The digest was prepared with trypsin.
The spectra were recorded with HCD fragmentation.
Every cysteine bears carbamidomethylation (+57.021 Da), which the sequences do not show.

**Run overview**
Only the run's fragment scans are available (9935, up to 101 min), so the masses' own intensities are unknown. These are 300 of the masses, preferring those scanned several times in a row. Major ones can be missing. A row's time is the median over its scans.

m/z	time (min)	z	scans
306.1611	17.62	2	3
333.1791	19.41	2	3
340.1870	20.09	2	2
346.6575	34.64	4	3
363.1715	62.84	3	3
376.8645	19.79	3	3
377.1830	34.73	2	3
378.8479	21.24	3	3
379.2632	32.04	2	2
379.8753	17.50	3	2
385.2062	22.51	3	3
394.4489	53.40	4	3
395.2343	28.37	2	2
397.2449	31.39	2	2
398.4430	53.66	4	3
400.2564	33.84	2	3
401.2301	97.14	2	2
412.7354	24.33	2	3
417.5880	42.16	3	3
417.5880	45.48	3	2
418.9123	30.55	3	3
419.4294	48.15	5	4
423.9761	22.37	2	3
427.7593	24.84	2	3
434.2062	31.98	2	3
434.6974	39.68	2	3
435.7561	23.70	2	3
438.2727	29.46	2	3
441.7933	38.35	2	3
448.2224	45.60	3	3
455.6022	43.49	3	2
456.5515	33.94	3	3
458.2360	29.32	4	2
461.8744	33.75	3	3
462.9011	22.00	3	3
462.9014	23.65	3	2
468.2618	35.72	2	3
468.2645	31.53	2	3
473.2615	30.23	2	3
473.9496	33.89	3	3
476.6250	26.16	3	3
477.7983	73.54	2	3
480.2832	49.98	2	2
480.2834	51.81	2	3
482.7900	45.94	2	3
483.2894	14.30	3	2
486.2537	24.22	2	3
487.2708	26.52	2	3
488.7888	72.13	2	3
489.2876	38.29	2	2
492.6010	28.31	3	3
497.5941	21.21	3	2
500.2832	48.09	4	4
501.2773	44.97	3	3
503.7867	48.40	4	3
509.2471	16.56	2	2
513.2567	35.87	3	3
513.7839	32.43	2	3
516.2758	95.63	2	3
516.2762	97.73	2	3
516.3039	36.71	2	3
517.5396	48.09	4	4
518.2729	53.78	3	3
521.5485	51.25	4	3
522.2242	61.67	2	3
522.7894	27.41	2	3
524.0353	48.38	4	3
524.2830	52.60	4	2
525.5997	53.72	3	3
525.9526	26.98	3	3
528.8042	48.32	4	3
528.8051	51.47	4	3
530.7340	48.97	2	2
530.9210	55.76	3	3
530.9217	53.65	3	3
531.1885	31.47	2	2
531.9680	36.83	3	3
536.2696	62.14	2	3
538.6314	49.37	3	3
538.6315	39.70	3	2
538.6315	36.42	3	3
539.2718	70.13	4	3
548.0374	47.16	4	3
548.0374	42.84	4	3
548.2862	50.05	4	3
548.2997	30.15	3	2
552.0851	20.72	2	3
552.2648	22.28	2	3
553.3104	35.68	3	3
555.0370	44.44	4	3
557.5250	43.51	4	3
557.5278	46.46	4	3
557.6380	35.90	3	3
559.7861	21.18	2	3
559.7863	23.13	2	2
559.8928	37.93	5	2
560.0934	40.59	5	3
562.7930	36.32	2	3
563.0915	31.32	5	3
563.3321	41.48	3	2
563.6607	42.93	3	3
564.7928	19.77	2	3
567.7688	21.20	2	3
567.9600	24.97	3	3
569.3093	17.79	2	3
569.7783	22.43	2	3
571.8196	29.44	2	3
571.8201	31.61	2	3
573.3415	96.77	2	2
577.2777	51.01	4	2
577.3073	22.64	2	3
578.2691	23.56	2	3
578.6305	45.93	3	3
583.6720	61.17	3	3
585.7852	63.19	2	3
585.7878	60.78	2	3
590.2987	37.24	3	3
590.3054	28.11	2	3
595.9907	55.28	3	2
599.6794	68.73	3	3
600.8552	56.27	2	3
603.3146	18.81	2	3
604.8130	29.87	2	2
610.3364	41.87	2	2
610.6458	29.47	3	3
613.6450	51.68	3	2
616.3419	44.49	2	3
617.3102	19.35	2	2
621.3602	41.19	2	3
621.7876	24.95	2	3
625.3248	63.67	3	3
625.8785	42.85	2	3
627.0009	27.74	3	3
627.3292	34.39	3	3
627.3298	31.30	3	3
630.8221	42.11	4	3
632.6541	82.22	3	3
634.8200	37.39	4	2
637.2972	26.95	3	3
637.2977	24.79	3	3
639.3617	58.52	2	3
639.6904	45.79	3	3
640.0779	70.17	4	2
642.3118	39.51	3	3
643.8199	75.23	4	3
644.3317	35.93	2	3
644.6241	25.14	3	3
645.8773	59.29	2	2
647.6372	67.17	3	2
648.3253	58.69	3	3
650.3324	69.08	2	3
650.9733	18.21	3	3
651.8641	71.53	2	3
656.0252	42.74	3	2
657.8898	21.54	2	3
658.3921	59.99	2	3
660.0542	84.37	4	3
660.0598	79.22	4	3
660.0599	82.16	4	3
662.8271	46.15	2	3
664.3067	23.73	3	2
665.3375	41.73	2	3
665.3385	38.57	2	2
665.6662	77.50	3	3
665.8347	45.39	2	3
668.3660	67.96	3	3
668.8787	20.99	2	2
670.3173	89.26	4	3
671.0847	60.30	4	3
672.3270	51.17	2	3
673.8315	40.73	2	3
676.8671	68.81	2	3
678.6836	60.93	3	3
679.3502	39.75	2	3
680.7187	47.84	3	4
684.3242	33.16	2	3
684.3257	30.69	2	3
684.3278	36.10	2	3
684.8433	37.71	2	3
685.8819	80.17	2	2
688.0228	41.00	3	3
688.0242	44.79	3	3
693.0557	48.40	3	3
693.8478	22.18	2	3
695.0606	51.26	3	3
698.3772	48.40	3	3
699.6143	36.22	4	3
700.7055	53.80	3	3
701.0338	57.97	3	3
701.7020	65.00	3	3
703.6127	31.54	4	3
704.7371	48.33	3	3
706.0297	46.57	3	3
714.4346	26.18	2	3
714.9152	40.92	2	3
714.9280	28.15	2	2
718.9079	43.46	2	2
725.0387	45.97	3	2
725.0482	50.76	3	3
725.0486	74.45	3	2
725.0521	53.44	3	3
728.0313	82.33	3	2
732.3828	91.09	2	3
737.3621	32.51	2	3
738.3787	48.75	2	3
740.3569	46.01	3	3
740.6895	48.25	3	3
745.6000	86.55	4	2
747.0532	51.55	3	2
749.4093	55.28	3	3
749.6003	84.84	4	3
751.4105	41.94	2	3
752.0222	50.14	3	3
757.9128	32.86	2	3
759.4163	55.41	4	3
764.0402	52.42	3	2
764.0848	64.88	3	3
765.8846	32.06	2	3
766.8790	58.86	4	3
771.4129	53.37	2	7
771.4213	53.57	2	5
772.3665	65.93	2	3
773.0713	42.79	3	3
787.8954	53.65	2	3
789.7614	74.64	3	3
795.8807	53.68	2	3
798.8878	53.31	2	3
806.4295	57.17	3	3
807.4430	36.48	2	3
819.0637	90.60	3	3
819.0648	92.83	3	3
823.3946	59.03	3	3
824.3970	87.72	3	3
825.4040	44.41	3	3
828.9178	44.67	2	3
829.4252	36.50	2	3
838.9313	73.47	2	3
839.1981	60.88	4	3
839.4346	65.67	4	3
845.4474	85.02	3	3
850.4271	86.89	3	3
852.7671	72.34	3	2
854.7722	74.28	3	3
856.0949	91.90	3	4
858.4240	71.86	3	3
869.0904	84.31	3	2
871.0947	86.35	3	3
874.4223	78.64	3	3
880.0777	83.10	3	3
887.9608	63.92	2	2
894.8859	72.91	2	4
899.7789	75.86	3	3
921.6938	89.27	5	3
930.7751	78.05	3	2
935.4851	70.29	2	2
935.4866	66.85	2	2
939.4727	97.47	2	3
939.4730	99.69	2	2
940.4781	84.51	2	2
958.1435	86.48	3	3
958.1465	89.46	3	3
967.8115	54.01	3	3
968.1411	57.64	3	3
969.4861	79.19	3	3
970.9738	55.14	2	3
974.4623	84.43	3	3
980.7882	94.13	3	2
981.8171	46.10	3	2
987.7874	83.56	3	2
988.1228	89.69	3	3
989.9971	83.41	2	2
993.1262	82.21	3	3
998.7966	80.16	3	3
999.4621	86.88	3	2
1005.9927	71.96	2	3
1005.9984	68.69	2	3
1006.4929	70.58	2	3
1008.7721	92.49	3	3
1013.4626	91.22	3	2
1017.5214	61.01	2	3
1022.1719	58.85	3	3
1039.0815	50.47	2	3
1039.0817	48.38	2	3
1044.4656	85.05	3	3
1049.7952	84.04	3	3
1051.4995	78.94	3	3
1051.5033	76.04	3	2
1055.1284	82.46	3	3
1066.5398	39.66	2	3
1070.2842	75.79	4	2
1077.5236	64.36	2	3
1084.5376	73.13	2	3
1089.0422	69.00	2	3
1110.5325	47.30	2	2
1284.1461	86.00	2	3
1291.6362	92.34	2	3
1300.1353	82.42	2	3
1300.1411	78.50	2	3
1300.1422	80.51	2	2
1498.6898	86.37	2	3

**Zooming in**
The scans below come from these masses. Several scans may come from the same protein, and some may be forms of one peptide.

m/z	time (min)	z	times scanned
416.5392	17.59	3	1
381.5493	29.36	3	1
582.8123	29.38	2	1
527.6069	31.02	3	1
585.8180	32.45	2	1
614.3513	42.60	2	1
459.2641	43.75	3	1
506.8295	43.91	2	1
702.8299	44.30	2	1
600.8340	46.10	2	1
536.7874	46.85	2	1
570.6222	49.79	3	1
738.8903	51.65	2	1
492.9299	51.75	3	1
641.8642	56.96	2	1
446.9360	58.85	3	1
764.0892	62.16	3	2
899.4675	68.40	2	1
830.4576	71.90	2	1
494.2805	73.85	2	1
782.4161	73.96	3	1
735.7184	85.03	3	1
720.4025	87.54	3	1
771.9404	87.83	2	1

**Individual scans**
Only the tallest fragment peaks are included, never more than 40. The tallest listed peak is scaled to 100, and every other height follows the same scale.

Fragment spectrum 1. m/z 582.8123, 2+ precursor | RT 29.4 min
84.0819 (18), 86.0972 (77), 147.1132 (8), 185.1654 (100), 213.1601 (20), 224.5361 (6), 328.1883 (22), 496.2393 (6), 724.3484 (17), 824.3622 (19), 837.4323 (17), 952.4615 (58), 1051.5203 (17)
Assignments: y_1+ 147.1132, y_4+ 496.2393, y_6+ 724.3484, y_7+ 837.4323, y_8+ 952.4615, y_9+ 1051.5203, b_2+ 213.1601, b_3+ 328.1883, a_2+ 185.1654, imm(K-NH3) 84.0819, imm(L/I) 86.0972
Call: LVDIVEPTEK plus a sodium ion in place of a proton (+21.982 Da), site not determined
Assignment confidence: 90%

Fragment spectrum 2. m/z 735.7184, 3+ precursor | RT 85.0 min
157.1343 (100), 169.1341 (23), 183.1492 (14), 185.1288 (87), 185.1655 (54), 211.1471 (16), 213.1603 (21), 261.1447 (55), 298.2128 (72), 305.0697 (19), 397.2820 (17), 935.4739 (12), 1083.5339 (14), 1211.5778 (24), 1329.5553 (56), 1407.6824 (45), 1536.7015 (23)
Assignments: y_2+ 261.1447, y_8+ 935.4739, y_10+ 1211.5778, b_2+ 185.1288, b_3+ 298.2128, b_4+ 397.2820, b_13+ 1407.6824, b_14+ 1536.7015, a_2+ 157.1343, internal LV-CO 185.1655, internal LV 213.1603
Call: AILVESGQPVEFDEPLVVIE and a sodium ion in place of a proton (+21.982 Da), position not fixed by the fragments
Assignment confidence: 40%

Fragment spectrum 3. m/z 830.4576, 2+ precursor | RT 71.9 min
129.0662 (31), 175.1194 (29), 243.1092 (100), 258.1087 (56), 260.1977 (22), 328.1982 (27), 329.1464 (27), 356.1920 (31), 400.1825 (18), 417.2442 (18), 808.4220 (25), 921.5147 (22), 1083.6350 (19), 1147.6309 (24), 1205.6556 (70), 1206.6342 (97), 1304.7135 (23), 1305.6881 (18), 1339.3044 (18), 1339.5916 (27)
Assignments: y_1+ 175.1194, y_3+ 417.2442, y_6+ 808.4220, y_7+ 921.5147, y_10+ 1205.6556, y_11+ 1304.7135, b_2+ 129.0662, b_3+ 243.1092, b_4+ 356.1920, a_4+ 328.1982
Call: GANLVNGLLYIDLER
Assignment confidence: 99%

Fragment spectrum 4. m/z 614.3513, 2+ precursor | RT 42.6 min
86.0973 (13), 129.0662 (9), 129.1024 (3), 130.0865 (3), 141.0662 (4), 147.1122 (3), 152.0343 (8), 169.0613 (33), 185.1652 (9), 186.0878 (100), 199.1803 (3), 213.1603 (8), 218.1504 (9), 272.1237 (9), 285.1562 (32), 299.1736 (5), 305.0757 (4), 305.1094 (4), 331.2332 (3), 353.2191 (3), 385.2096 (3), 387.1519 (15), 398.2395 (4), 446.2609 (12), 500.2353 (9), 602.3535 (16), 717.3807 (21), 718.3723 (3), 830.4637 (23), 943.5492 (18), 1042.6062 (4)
Assignments: y_1+ 147.1122, y_2+ 218.1504, y_3+ 331.2332, y_4+ 446.2609, y_6+ 602.3535, y_7+ 717.3807, y_8+ 830.4637, y_9+ 943.5492, y_10+ 1042.6062, b_2+ 186.0878, b_3+ 285.1562, b_4+ 398.2395, y_1-H2O+ 129.1024, y_1-NH3+ 130.0865, b_2-NH3+ 169.0613, internal VL-CO 185.1652, internal VL 213.1603, internal DGV 272.1237, internal IDGV 385.2096, internal DGVD 387.1519, imm(L/I) 86.0973
Call: GQVLIDGVDIAK
Assignment confidence: 99%

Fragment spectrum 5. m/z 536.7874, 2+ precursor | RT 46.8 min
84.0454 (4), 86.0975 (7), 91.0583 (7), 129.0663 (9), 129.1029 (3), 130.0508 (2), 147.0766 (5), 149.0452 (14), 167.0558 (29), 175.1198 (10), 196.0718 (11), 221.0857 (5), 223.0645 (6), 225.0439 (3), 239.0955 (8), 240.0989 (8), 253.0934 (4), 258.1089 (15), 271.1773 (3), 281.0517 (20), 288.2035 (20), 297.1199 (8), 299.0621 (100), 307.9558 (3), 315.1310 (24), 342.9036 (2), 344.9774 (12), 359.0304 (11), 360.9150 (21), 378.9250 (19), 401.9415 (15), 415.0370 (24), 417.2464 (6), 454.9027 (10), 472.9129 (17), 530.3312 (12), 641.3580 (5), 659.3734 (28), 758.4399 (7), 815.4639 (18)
Assignments: y_1+ 175.1198, y_2+ 288.2035, y_3+ 417.2464, y_4+ 530.3312, y_5+ 659.3734, y_6+ 758.4399, y_7+ 815.4639, b_1+ 130.0508, b_2+ 258.1089, b_3+ 315.1310, y_2-NH3+ 271.1773, y_5-H2O+ 641.3580, b_2-H2O+ 240.0989, b_3-H2O+ 297.1199, imm(E-H2O) 84.0454, imm(L/I) 86.0975
Call: [Formyl]-TQGVELEIR
Assignment confidence: 75%
Could also be: T[Formyl]QGVELEIR (prob. 15%)

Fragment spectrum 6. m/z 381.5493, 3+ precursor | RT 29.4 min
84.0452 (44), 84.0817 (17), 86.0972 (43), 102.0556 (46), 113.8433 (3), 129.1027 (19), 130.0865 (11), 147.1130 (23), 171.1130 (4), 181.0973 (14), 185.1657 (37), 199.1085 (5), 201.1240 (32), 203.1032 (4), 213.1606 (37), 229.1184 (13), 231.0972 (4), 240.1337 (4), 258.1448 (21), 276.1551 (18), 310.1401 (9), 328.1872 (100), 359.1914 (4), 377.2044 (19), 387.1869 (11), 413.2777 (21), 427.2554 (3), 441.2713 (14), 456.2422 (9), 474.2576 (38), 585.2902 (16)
Relative to scan 1, this peptide measures about 21.98 Da lighter. Recurring here: that scan's b_2+, b_3+ and y_1+. Shifted by that mass: scan 1's y_4+ to 474.2576.
Assignments: y_1+ 147.1130, y_2+ 276.1551, y_3+ 377.2044, y_4+ 474.2576, b_2+ 213.1606, b_3+ 328.1872, b_4+ 441.2713, y_1-H2O+ 129.1027, y_1-NH3+ 130.0865, y_2-H2O+ 258.1448, y_3-H2O+ 359.1914, y_4-H2O+ 456.2422, y_4-NH3++ 229.1184, y_5-H2O+ 585.2902, a_2+ 185.1657, a_4+ 413.2777, internal PT-CO 171.1130, internal PT-H2O 181.0973, internal PT 199.1085, internal TE-CO 203.1032, internal TE 231.0972, internal VDIV 427.2554, imm(E-H2O) 84.0452, imm(K-NH3) 84.0817, imm(L/I) 86.0972, imm(E) 102.0556
Call: LVDIVEPTEK
Assignment confidence: 99%

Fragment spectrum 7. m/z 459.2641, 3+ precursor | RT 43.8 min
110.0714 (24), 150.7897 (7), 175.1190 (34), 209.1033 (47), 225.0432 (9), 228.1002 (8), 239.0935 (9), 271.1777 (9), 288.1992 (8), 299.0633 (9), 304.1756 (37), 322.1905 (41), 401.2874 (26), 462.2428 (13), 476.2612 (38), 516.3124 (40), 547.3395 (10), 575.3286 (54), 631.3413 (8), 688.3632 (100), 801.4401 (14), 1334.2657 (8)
Assignments: y_1+ 175.1190, y_2+ 288.1992, y_3+ 401.2874, y_4+ 516.3124, y_5+ 631.3413, y_6+ 688.3632, y_7+ 801.4401, b_2+ 209.1033, b_3+ 322.1905, b_5+ 476.2612, b_6+ 575.3286, y_2-NH3+ 271.1777, b_3-H2O+ 304.1756, imm(H) 110.0714
Call: HALPGVIGDDLLR
Assignment confidence: 99%

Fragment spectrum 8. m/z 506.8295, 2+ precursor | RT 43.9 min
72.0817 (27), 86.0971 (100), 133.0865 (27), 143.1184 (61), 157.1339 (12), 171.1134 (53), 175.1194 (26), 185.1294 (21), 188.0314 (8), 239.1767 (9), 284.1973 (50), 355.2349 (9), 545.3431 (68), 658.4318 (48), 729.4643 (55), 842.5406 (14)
Assignments: y_1+ 175.1194, y_5+ 545.3431, y_6+ 658.4318, y_7+ 729.4643, y_8+ 842.5406, b_2+ 171.1134, b_3+ 284.1973, b_4+ 355.2349, a_2+ 143.1184, internal IA-CO 157.1339, internal IA 185.1294, imm(V) 72.0817, imm(L/I) 86.0971
Call: AVIALGTVIR
Assignment confidence: 99%

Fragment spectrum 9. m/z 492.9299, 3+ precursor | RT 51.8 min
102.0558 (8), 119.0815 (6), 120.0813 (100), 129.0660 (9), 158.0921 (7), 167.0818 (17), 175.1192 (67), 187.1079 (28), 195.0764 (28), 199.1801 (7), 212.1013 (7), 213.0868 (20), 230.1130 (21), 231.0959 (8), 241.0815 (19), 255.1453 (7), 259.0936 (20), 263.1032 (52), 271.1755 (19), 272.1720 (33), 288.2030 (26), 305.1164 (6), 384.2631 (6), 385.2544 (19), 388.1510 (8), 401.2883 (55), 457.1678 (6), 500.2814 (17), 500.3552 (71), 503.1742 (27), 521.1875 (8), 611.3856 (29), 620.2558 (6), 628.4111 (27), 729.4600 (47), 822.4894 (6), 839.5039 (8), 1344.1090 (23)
Assignments: y_1+ 175.1192, y_2+ 288.2030, y_3+ 401.2883, y_4+ 500.3552, y_5+ 628.4111, y_6+ 729.4600, b_2+ 259.0936, b_4+ 521.1875, b_5+ 620.2558, y_1-NH3+ 158.0921, y_2-NH3+ 271.1755, y_3-NH3+ 384.2631, y_5-NH3+ 611.3856, y_7-H2O+ 839.5039, b_2-H2O+ 241.0815, b_3-H2O+ 388.1510, b_4-H2O+ 503.1742, a_1+ 102.0558, a_2+ 231.0959, internal QT-H2O 212.1013, internal QT 230.1130, internal FD 263.1032, imm(F) 120.0813
Call: EEFDVQTQVLLR
Assignment confidence: 99%

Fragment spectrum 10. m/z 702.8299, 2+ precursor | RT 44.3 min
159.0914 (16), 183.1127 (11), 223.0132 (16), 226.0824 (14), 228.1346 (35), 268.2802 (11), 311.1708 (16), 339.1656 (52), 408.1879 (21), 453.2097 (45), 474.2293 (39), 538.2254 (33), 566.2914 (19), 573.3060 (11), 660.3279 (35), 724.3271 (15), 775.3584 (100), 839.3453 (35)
Assignments: y_4+ 538.2254, y_6+ 724.3271, y_7+ 839.3453, b_2+ 226.0824, b_3+ 339.1656, b_4+ 453.2097, b_5+ 566.2914, y_4-CH4SO+ 474.2293, y_6-CH4SO+ 660.3279, y_7-CH4SO+ 775.3584, a_3+ 311.1708, internal NL 228.1346
Call: [Gln->pyro-Glu]-QNLNIDSVSEM[Oxidation]R
Assignment confidence: 99%

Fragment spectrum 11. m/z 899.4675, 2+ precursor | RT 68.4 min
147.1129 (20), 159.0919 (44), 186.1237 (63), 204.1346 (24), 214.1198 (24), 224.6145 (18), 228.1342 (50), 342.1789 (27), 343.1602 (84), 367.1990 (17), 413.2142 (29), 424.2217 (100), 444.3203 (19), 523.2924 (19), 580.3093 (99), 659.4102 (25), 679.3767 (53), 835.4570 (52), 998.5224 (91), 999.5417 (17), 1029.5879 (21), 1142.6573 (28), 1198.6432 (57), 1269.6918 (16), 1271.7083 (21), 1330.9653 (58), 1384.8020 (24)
Assignments: y_1+ 147.1129, y_2+ 204.1346, y_3+ 367.1990, y_4+ 424.2217, y_5+ 523.2924, y_6+ 580.3093, y_7+ 679.3767, y_9+ 835.4570, y_10+ 998.5224, y_12+ 1198.6432, y_13+ 1269.6918, b_2+ 228.1342, b_3+ 343.1602, y_2-H2O+ 186.1237, internal GVG 214.1198, imm(W) 159.0919
Call: LNDWASIYGVVGVGYGK
Assignment confidence: 99%

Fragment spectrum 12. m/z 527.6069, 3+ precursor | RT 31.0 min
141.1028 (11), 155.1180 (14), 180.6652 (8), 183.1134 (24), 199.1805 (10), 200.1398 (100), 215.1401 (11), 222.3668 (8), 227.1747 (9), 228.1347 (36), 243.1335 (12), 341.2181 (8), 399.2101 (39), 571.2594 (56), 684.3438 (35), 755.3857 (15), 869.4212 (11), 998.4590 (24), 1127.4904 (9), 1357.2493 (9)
Assignments: y_3+ 399.2101, y_5+ 571.2594, y_6+ 684.3438, y_7+ 755.3857, y_8+ 869.4212, y_9+ 998.4590, b_2+ 228.1347, b_3+ 341.2181, a_2+ 200.1398, internal LI-CO 199.1805, internal LE-CO 215.1401, internal LI 227.1747, internal LE 243.1335
Call: NLILEENALGDHSR
Assignment confidence: 99%

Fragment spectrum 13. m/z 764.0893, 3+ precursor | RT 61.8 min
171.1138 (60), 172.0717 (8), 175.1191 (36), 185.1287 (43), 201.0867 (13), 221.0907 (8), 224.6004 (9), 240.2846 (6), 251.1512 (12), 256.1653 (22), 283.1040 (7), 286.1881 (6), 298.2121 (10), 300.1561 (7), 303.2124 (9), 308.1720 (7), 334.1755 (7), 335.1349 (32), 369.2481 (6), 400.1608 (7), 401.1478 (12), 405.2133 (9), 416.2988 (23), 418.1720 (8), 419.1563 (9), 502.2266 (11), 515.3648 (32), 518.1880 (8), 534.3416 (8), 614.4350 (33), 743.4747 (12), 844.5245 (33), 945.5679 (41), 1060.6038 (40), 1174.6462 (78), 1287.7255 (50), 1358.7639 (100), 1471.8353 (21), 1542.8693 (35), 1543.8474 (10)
Assignments: y_1+ 175.1191, y_2+ 303.2124, y_3+ 416.2988, y_4+ 515.3648, y_5+ 614.4350, y_6+ 743.4747, y_7+ 844.5245, y_8+ 945.5679, y_9+ 1060.6038, y_10+ 1174.6462, y_11+ 1287.7255, y_12+ 1358.7639, y_13+ 1471.8353, b_2+ 171.1138, b_3+ 300.1561, y_2-NH3+ 286.1881, internal IA 185.1287, internal AE 201.0867, internal GY 221.0907, internal IAL 298.2121, internal GYI 334.1755
Call: VAESGYIVIALNDTTEVVIKR
Assignment confidence: 90%

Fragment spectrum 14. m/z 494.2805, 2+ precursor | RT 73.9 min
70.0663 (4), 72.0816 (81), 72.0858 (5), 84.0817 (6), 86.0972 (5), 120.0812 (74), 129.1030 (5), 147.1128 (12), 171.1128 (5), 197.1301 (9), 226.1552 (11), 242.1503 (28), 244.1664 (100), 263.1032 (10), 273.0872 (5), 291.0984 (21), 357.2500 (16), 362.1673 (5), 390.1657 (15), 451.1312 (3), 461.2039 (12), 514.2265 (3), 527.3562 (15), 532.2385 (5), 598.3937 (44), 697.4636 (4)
Assignments: y_1+ 147.1128, y_2+ 244.1664, y_3+ 357.2500, b_2+ 171.1128, b_3+ 242.1503, y_1-H2O+ 129.1030, y_2-H2O+ 226.1552, internal AEM[Oxidation]I 461.2039, imm(P) 70.0663, imm(V) 72.0816, imm(K-NH3) 84.0817, imm(L/I) 86.0972
Call: AVAEM[Oxidation]ILPK
Assignment confidence: 70%

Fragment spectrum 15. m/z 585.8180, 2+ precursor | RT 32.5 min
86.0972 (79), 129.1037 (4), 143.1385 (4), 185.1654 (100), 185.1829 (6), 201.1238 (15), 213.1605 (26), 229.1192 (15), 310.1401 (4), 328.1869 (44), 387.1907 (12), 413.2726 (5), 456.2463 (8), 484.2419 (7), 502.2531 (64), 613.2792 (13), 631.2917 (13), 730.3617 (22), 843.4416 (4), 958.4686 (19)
Against scan 6, this peptide measures about 28.00 Da heavier. Recurring here: that scan's b_2+ and b_3+. Shifted by that mass: scan 6's y_4+ to 502.2531.
Assignments: y_4+ 502.2531, y_5+ 631.2917, y_6+ 730.3617, y_7+ 843.4416, y_8+ 958.4686, b_2+ 213.1605, b_3+ 328.1869, y_1-H2O+ 129.1037, y_3-H2O+ 387.1907, y_4-H2O+ 484.2419, y_5-H2O+ 613.2792, a_2+ 185.1654, internal DI-CO 201.1238, internal DI 229.1192, imm(L/I) 86.0972
Call: LVDIVEPT[Formyl]EK
Assignment confidence: 85%

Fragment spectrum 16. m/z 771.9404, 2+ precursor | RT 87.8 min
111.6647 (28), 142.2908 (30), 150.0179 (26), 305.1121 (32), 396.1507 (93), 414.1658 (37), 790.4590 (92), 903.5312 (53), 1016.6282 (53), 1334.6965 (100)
Assignments: y_6+ 790.4590, y_7+ 903.5312, y_8+ 1016.6282, b_4+ 414.1658, b_4-H2O+ 396.1507
Call: [Gln->pyro-Glu]-QSNTLLIFINQIR
Assignment confidence: 90%

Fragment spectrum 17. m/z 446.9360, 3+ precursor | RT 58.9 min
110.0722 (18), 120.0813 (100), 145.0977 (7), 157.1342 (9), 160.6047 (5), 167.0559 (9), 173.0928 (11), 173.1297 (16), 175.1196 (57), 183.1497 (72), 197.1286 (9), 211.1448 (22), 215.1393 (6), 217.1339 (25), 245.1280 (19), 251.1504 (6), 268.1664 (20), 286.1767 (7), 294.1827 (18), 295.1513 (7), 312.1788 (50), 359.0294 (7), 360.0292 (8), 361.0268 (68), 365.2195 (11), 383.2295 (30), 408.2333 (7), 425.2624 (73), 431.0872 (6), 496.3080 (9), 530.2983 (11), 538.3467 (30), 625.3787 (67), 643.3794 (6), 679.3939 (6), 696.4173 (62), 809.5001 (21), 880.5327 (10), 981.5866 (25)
Assignments: y_1+ 175.1196, y_2+ 312.1788, y_3+ 425.2624, y_4+ 538.3467, y_5+ 625.3787, y_6+ 696.4173, y_7+ 809.5001, y_8+ 880.5327, y_9+ 981.5866, b_2+ 245.1280, b_5+ 530.2983, b_6+ 643.3794, y_2-NH3+ 295.1513, y_3-NH3+ 408.2333, y_6-NH3+ 679.3939, a_2+ 217.1339, internal TA-CO 145.0977, internal TA 173.0928, internal PI-CO 183.1497, internal IT-H2O 197.1286, internal PI 211.1448, internal IT 215.1393, internal LH 251.1504, internal ITA-H2O 268.1664, internal ITA 286.1767, internal PITA 383.2295, imm(H) 110.0722, imm(F) 120.0813
Call: FPITAIASILHR
Assignment confidence: 99%

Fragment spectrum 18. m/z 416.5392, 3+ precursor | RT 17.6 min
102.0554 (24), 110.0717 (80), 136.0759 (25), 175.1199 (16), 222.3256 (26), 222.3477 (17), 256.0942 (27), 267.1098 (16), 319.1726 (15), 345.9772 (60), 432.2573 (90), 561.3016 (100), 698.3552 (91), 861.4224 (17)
Assignments: y_1+ 175.1199, y_3+ 319.1726, y_4+ 432.2573, y_5+ 561.3016, y_6+ 698.3552, y_7+ 861.4224, internal HE 267.1098, imm(E) 102.0554, imm(H) 110.0717, imm(Y) 136.0759
Call: IGSEYHELSGR
Assignment confidence: 99%

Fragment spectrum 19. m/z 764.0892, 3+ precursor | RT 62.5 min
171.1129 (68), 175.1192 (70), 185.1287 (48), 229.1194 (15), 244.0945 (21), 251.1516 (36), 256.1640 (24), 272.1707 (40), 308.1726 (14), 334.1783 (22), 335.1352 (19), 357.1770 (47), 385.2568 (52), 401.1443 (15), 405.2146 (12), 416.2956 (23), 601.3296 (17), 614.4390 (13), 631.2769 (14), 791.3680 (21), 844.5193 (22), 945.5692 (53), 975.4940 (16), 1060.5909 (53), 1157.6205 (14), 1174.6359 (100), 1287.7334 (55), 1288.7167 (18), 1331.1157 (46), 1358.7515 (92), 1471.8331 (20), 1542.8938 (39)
The same precursor as scan 13. Shared peaks include scan 13's y_5+, y_7+, y_8+, y_9+, y_10+, y_11+, y_12+ and y_13+.
Assignments: y_1+ 175.1192, y_3+ 416.2956, y_5+ 614.4390, y_7+ 844.5193, y_8+ 945.5692, y_9+ 1060.5909, y_10+ 1174.6359, y_11+ 1287.7334, y_12+ 1358.7515, y_13+ 1471.8331, b_2+ 171.1129, y_10-NH3+ 1157.6205, internal IA 185.1287
Call: VAESGYIVIALNDTTEVVIKR
Assignment confidence: 90%

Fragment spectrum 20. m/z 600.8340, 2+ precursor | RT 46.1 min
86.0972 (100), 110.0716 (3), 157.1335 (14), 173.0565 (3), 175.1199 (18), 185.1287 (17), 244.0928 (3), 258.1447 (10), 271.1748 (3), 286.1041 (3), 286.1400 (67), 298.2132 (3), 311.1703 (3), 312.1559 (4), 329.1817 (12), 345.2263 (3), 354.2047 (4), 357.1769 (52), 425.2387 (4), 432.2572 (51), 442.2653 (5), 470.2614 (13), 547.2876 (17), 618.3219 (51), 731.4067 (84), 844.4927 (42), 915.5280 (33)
Assignments: y_1+ 175.1199, y_3+ 345.2263, y_4+ 432.2572, y_5+ 547.2876, y_6+ 618.3219, y_7+ 731.4067, y_8+ 844.4927, y_9+ 915.5280, b_2+ 173.0565, b_3+ 286.1400, b_4+ 357.1769, b_5+ 470.2614, y_2-NH3+ 271.1748, a_3+ 258.1447, a_4+ 329.1817, a_5+ 442.2653, internal IA-CO 157.1335, internal IA 185.1287, internal IAI 298.2132, imm(L/I) 86.0972
Call: GDIAILADSGIR
Assignment confidence: 99%

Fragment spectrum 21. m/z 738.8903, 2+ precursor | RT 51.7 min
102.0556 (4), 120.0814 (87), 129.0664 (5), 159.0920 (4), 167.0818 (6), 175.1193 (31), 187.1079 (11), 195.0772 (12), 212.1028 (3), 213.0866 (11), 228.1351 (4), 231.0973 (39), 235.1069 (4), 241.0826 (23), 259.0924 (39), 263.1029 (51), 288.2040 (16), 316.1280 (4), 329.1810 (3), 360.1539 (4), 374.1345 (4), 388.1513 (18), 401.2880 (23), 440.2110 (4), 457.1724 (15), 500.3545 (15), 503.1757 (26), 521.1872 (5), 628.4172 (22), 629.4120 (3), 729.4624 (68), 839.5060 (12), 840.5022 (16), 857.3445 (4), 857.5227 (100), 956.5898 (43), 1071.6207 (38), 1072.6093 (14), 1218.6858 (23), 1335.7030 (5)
The same neutral mass as scan 9, in a different charge state and at about the same time. The peaks in common include that scan's b_2+, b_4+, y_1+, y_2+, y_3+, y_4+, y_5+ and y_6+.
Assignments: y_1+ 175.1193, y_2+ 288.2040, y_3+ 401.2880, y_4+ 500.3545, y_5+ 628.4172, y_6+ 729.4624, y_7+ 857.5227, y_8+ 956.5898, y_9+ 1071.6207, y_10+ 1218.6858, b_2+ 259.0924, b_4+ 521.1872, y_7-H2O+ 839.5060, y_7-NH3+ 840.5022, b_2-H2O+ 241.0826, b_3-H2O+ 388.1513, b_4-H2O+ 503.1757, a_1+ 102.0556, a_2+ 231.0973, internal VQ 228.1351, internal FD-CO 235.1069, internal FD 263.1029, internal VQT 329.1810, imm(F) 120.0814
Call: EEFDVQTQVLLR
Assignment confidence: 99%

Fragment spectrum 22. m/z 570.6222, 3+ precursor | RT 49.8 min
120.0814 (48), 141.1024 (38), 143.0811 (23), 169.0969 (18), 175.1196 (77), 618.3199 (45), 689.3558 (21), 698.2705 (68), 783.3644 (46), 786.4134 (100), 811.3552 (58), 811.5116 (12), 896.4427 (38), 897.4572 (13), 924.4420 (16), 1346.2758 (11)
Assignments: y_1+ 175.1196, y_5+ 618.3199, y_6+ 689.3558, y_7+ 786.4134, b_2+ 143.0811, b_7+ 698.2705, b_8+ 811.3552, b_9+ 924.4420, a_8+ 783.3644, a_9+ 896.4427, internal PA-CO 141.1024, internal PA 169.0969, imm(F) 120.0814
Call: AAAFEGELIPASQIDR with a sodium ion in place of a proton (+21.982 Da) (unlocalised)
Assignment confidence: 40%

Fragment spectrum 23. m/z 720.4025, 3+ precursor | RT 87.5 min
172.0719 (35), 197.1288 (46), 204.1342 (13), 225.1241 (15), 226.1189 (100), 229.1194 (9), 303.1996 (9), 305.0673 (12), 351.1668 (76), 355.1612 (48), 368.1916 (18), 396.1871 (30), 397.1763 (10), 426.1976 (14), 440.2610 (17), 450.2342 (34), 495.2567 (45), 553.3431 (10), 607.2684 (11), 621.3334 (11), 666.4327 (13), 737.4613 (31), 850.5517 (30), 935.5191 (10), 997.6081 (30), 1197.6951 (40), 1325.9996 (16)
Assignments: y_2+ 204.1342, y_3+ 303.1996, y_4+ 440.2610, y_5+ 553.3431, y_6+ 666.4327, y_7+ 737.4613, y_8+ 850.5517, y_9+ 997.6081, y_11+ 1197.6951, b_2+ 225.1241, b_4+ 396.1871, b_5+ 495.2567, b_6-NH3+ 607.2684, a_2+ 197.1288, a_4+ 368.1916, internal GN 172.0719, internal PQ 226.1189, internal VE 229.1194, internal PQE 355.1612, internal PQEA 426.1976
Call: [Gln->pyro-Glu]-QIGNVELPQEAFLAILHVGK
Assignment confidence: 99%

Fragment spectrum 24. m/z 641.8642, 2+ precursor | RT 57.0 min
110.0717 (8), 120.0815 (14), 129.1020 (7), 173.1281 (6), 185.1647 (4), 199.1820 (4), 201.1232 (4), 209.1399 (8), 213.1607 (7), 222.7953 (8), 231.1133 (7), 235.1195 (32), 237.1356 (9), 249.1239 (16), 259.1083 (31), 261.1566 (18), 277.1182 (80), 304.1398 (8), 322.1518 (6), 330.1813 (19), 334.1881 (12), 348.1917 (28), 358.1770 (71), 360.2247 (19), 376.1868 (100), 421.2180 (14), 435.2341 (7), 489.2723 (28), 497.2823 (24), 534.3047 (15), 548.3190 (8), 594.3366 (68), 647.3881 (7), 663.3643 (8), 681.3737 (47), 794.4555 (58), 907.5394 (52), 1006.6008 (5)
Assignments: y_2+ 261.1566, y_3+ 360.2247, y_4+ 497.2823, y_5+ 594.3366, y_6+ 681.3737, y_7+ 794.4555, y_8+ 907.5394, y_9+ 1006.6008, b_2+ 277.1182, b_3+ 376.1868, b_4+ 489.2723, y_1-H2O+ 129.1020, y_6-H2O+ 663.3643, b_2-H2O+ 259.1083, b_3-H2O+ 358.1770, a_2+ 249.1239, a_3+ 348.1917, internal TV-CO 173.1281, internal VL-CO 185.1647, internal TV 201.1232, internal HV-CO 209.1399, internal VL 213.1607, internal PH 235.1195, internal HV 237.1356, internal SPH-H2O 304.1398, internal SPH 322.1518, internal PHV 334.1881, internal SPHV 421.2180, internal ISPH 435.2341, imm(H) 110.0717, imm(F) 120.0815
Call: [Formyl]-FTVLISPHVNK
Assignment confidence: 70%
Could also be: FT[Formyl]VLISPHVNK (prob. 15%)

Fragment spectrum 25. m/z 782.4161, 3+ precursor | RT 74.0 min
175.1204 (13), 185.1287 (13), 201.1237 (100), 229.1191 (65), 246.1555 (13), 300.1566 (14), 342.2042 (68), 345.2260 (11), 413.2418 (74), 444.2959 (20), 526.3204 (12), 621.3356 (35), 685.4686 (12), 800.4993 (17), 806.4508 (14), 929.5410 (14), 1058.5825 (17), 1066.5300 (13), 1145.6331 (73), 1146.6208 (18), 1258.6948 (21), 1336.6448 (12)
Assignments: y_1+ 175.1204, y_2+ 246.1555, y_3+ 345.2260, y_4+ 444.2959, y_6+ 685.4686, y_7+ 800.4993, y_8+ 929.5410, y_9+ 1058.5825, y_10+ 1145.6331, y_11+ 1258.6948, b_2+ 229.1191, b_3+ 342.2042, b_4+ 413.2418, b_5+ 526.3204, y_11-NH3++ 621.3356, a_2+ 201.1237, internal IA 185.1287
Call: DIIAILGM[Oxidation]DELSEEDKLVVAR
Assignment confidence: 99%

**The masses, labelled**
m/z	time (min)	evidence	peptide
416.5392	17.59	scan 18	IGSEYHELSGR
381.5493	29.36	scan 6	LVDIVEPTEK
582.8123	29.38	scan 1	LVDIVEPTEK and a sodium ion in place of a proton (+21.982 Da), position not fixed by the fragments
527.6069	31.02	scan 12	NLILEENALGDHSR
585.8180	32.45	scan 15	LVDIVEPT[Formyl]EK
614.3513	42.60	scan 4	GQVLIDGVDIAK
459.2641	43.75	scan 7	HALPGVIGDDLLR
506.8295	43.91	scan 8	AVIALGTVIR
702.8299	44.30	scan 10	[Gln->pyro-Glu]-QNLNIDSVSEM[Oxidation]R
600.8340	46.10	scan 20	GDIAILADSGIR
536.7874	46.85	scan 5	[Formyl]-TQGVELEIR (site uncertain)
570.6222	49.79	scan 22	AAAFEGELIPASQIDR, carrying a sodium ion in place of a proton (+21.982 Da) at an undetermined site (only a guess)
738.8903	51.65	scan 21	EEFDVQTQVLLR
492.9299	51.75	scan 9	EEFDVQTQVLLR
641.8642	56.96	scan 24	[Formyl]-FTVLISPHVNK (site uncertain)
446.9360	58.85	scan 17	FPITAIASILHR
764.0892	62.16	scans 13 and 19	VAESGYIVIALNDTTEVVIKR
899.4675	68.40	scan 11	LNDWASIYGVVGVGYGK
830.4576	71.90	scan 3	GANLVNGLLYIDLER
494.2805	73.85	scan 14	AVAEM[Oxidation]ILPK (uncertain)
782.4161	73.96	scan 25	DIIAILGM[Oxidation]DELSEEDKLVVAR
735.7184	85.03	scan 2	AILVESGQPVEFDEPLVVIE + a sodium ion in place of a proton (+21.982 Da) (site open) (only a guess)
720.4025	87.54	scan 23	[Gln->pyro-Glu]-QIGNVELPQEAFLAILHVGK
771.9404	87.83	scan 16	[Gln->pyro-Glu]-QSNTLLIFINQIR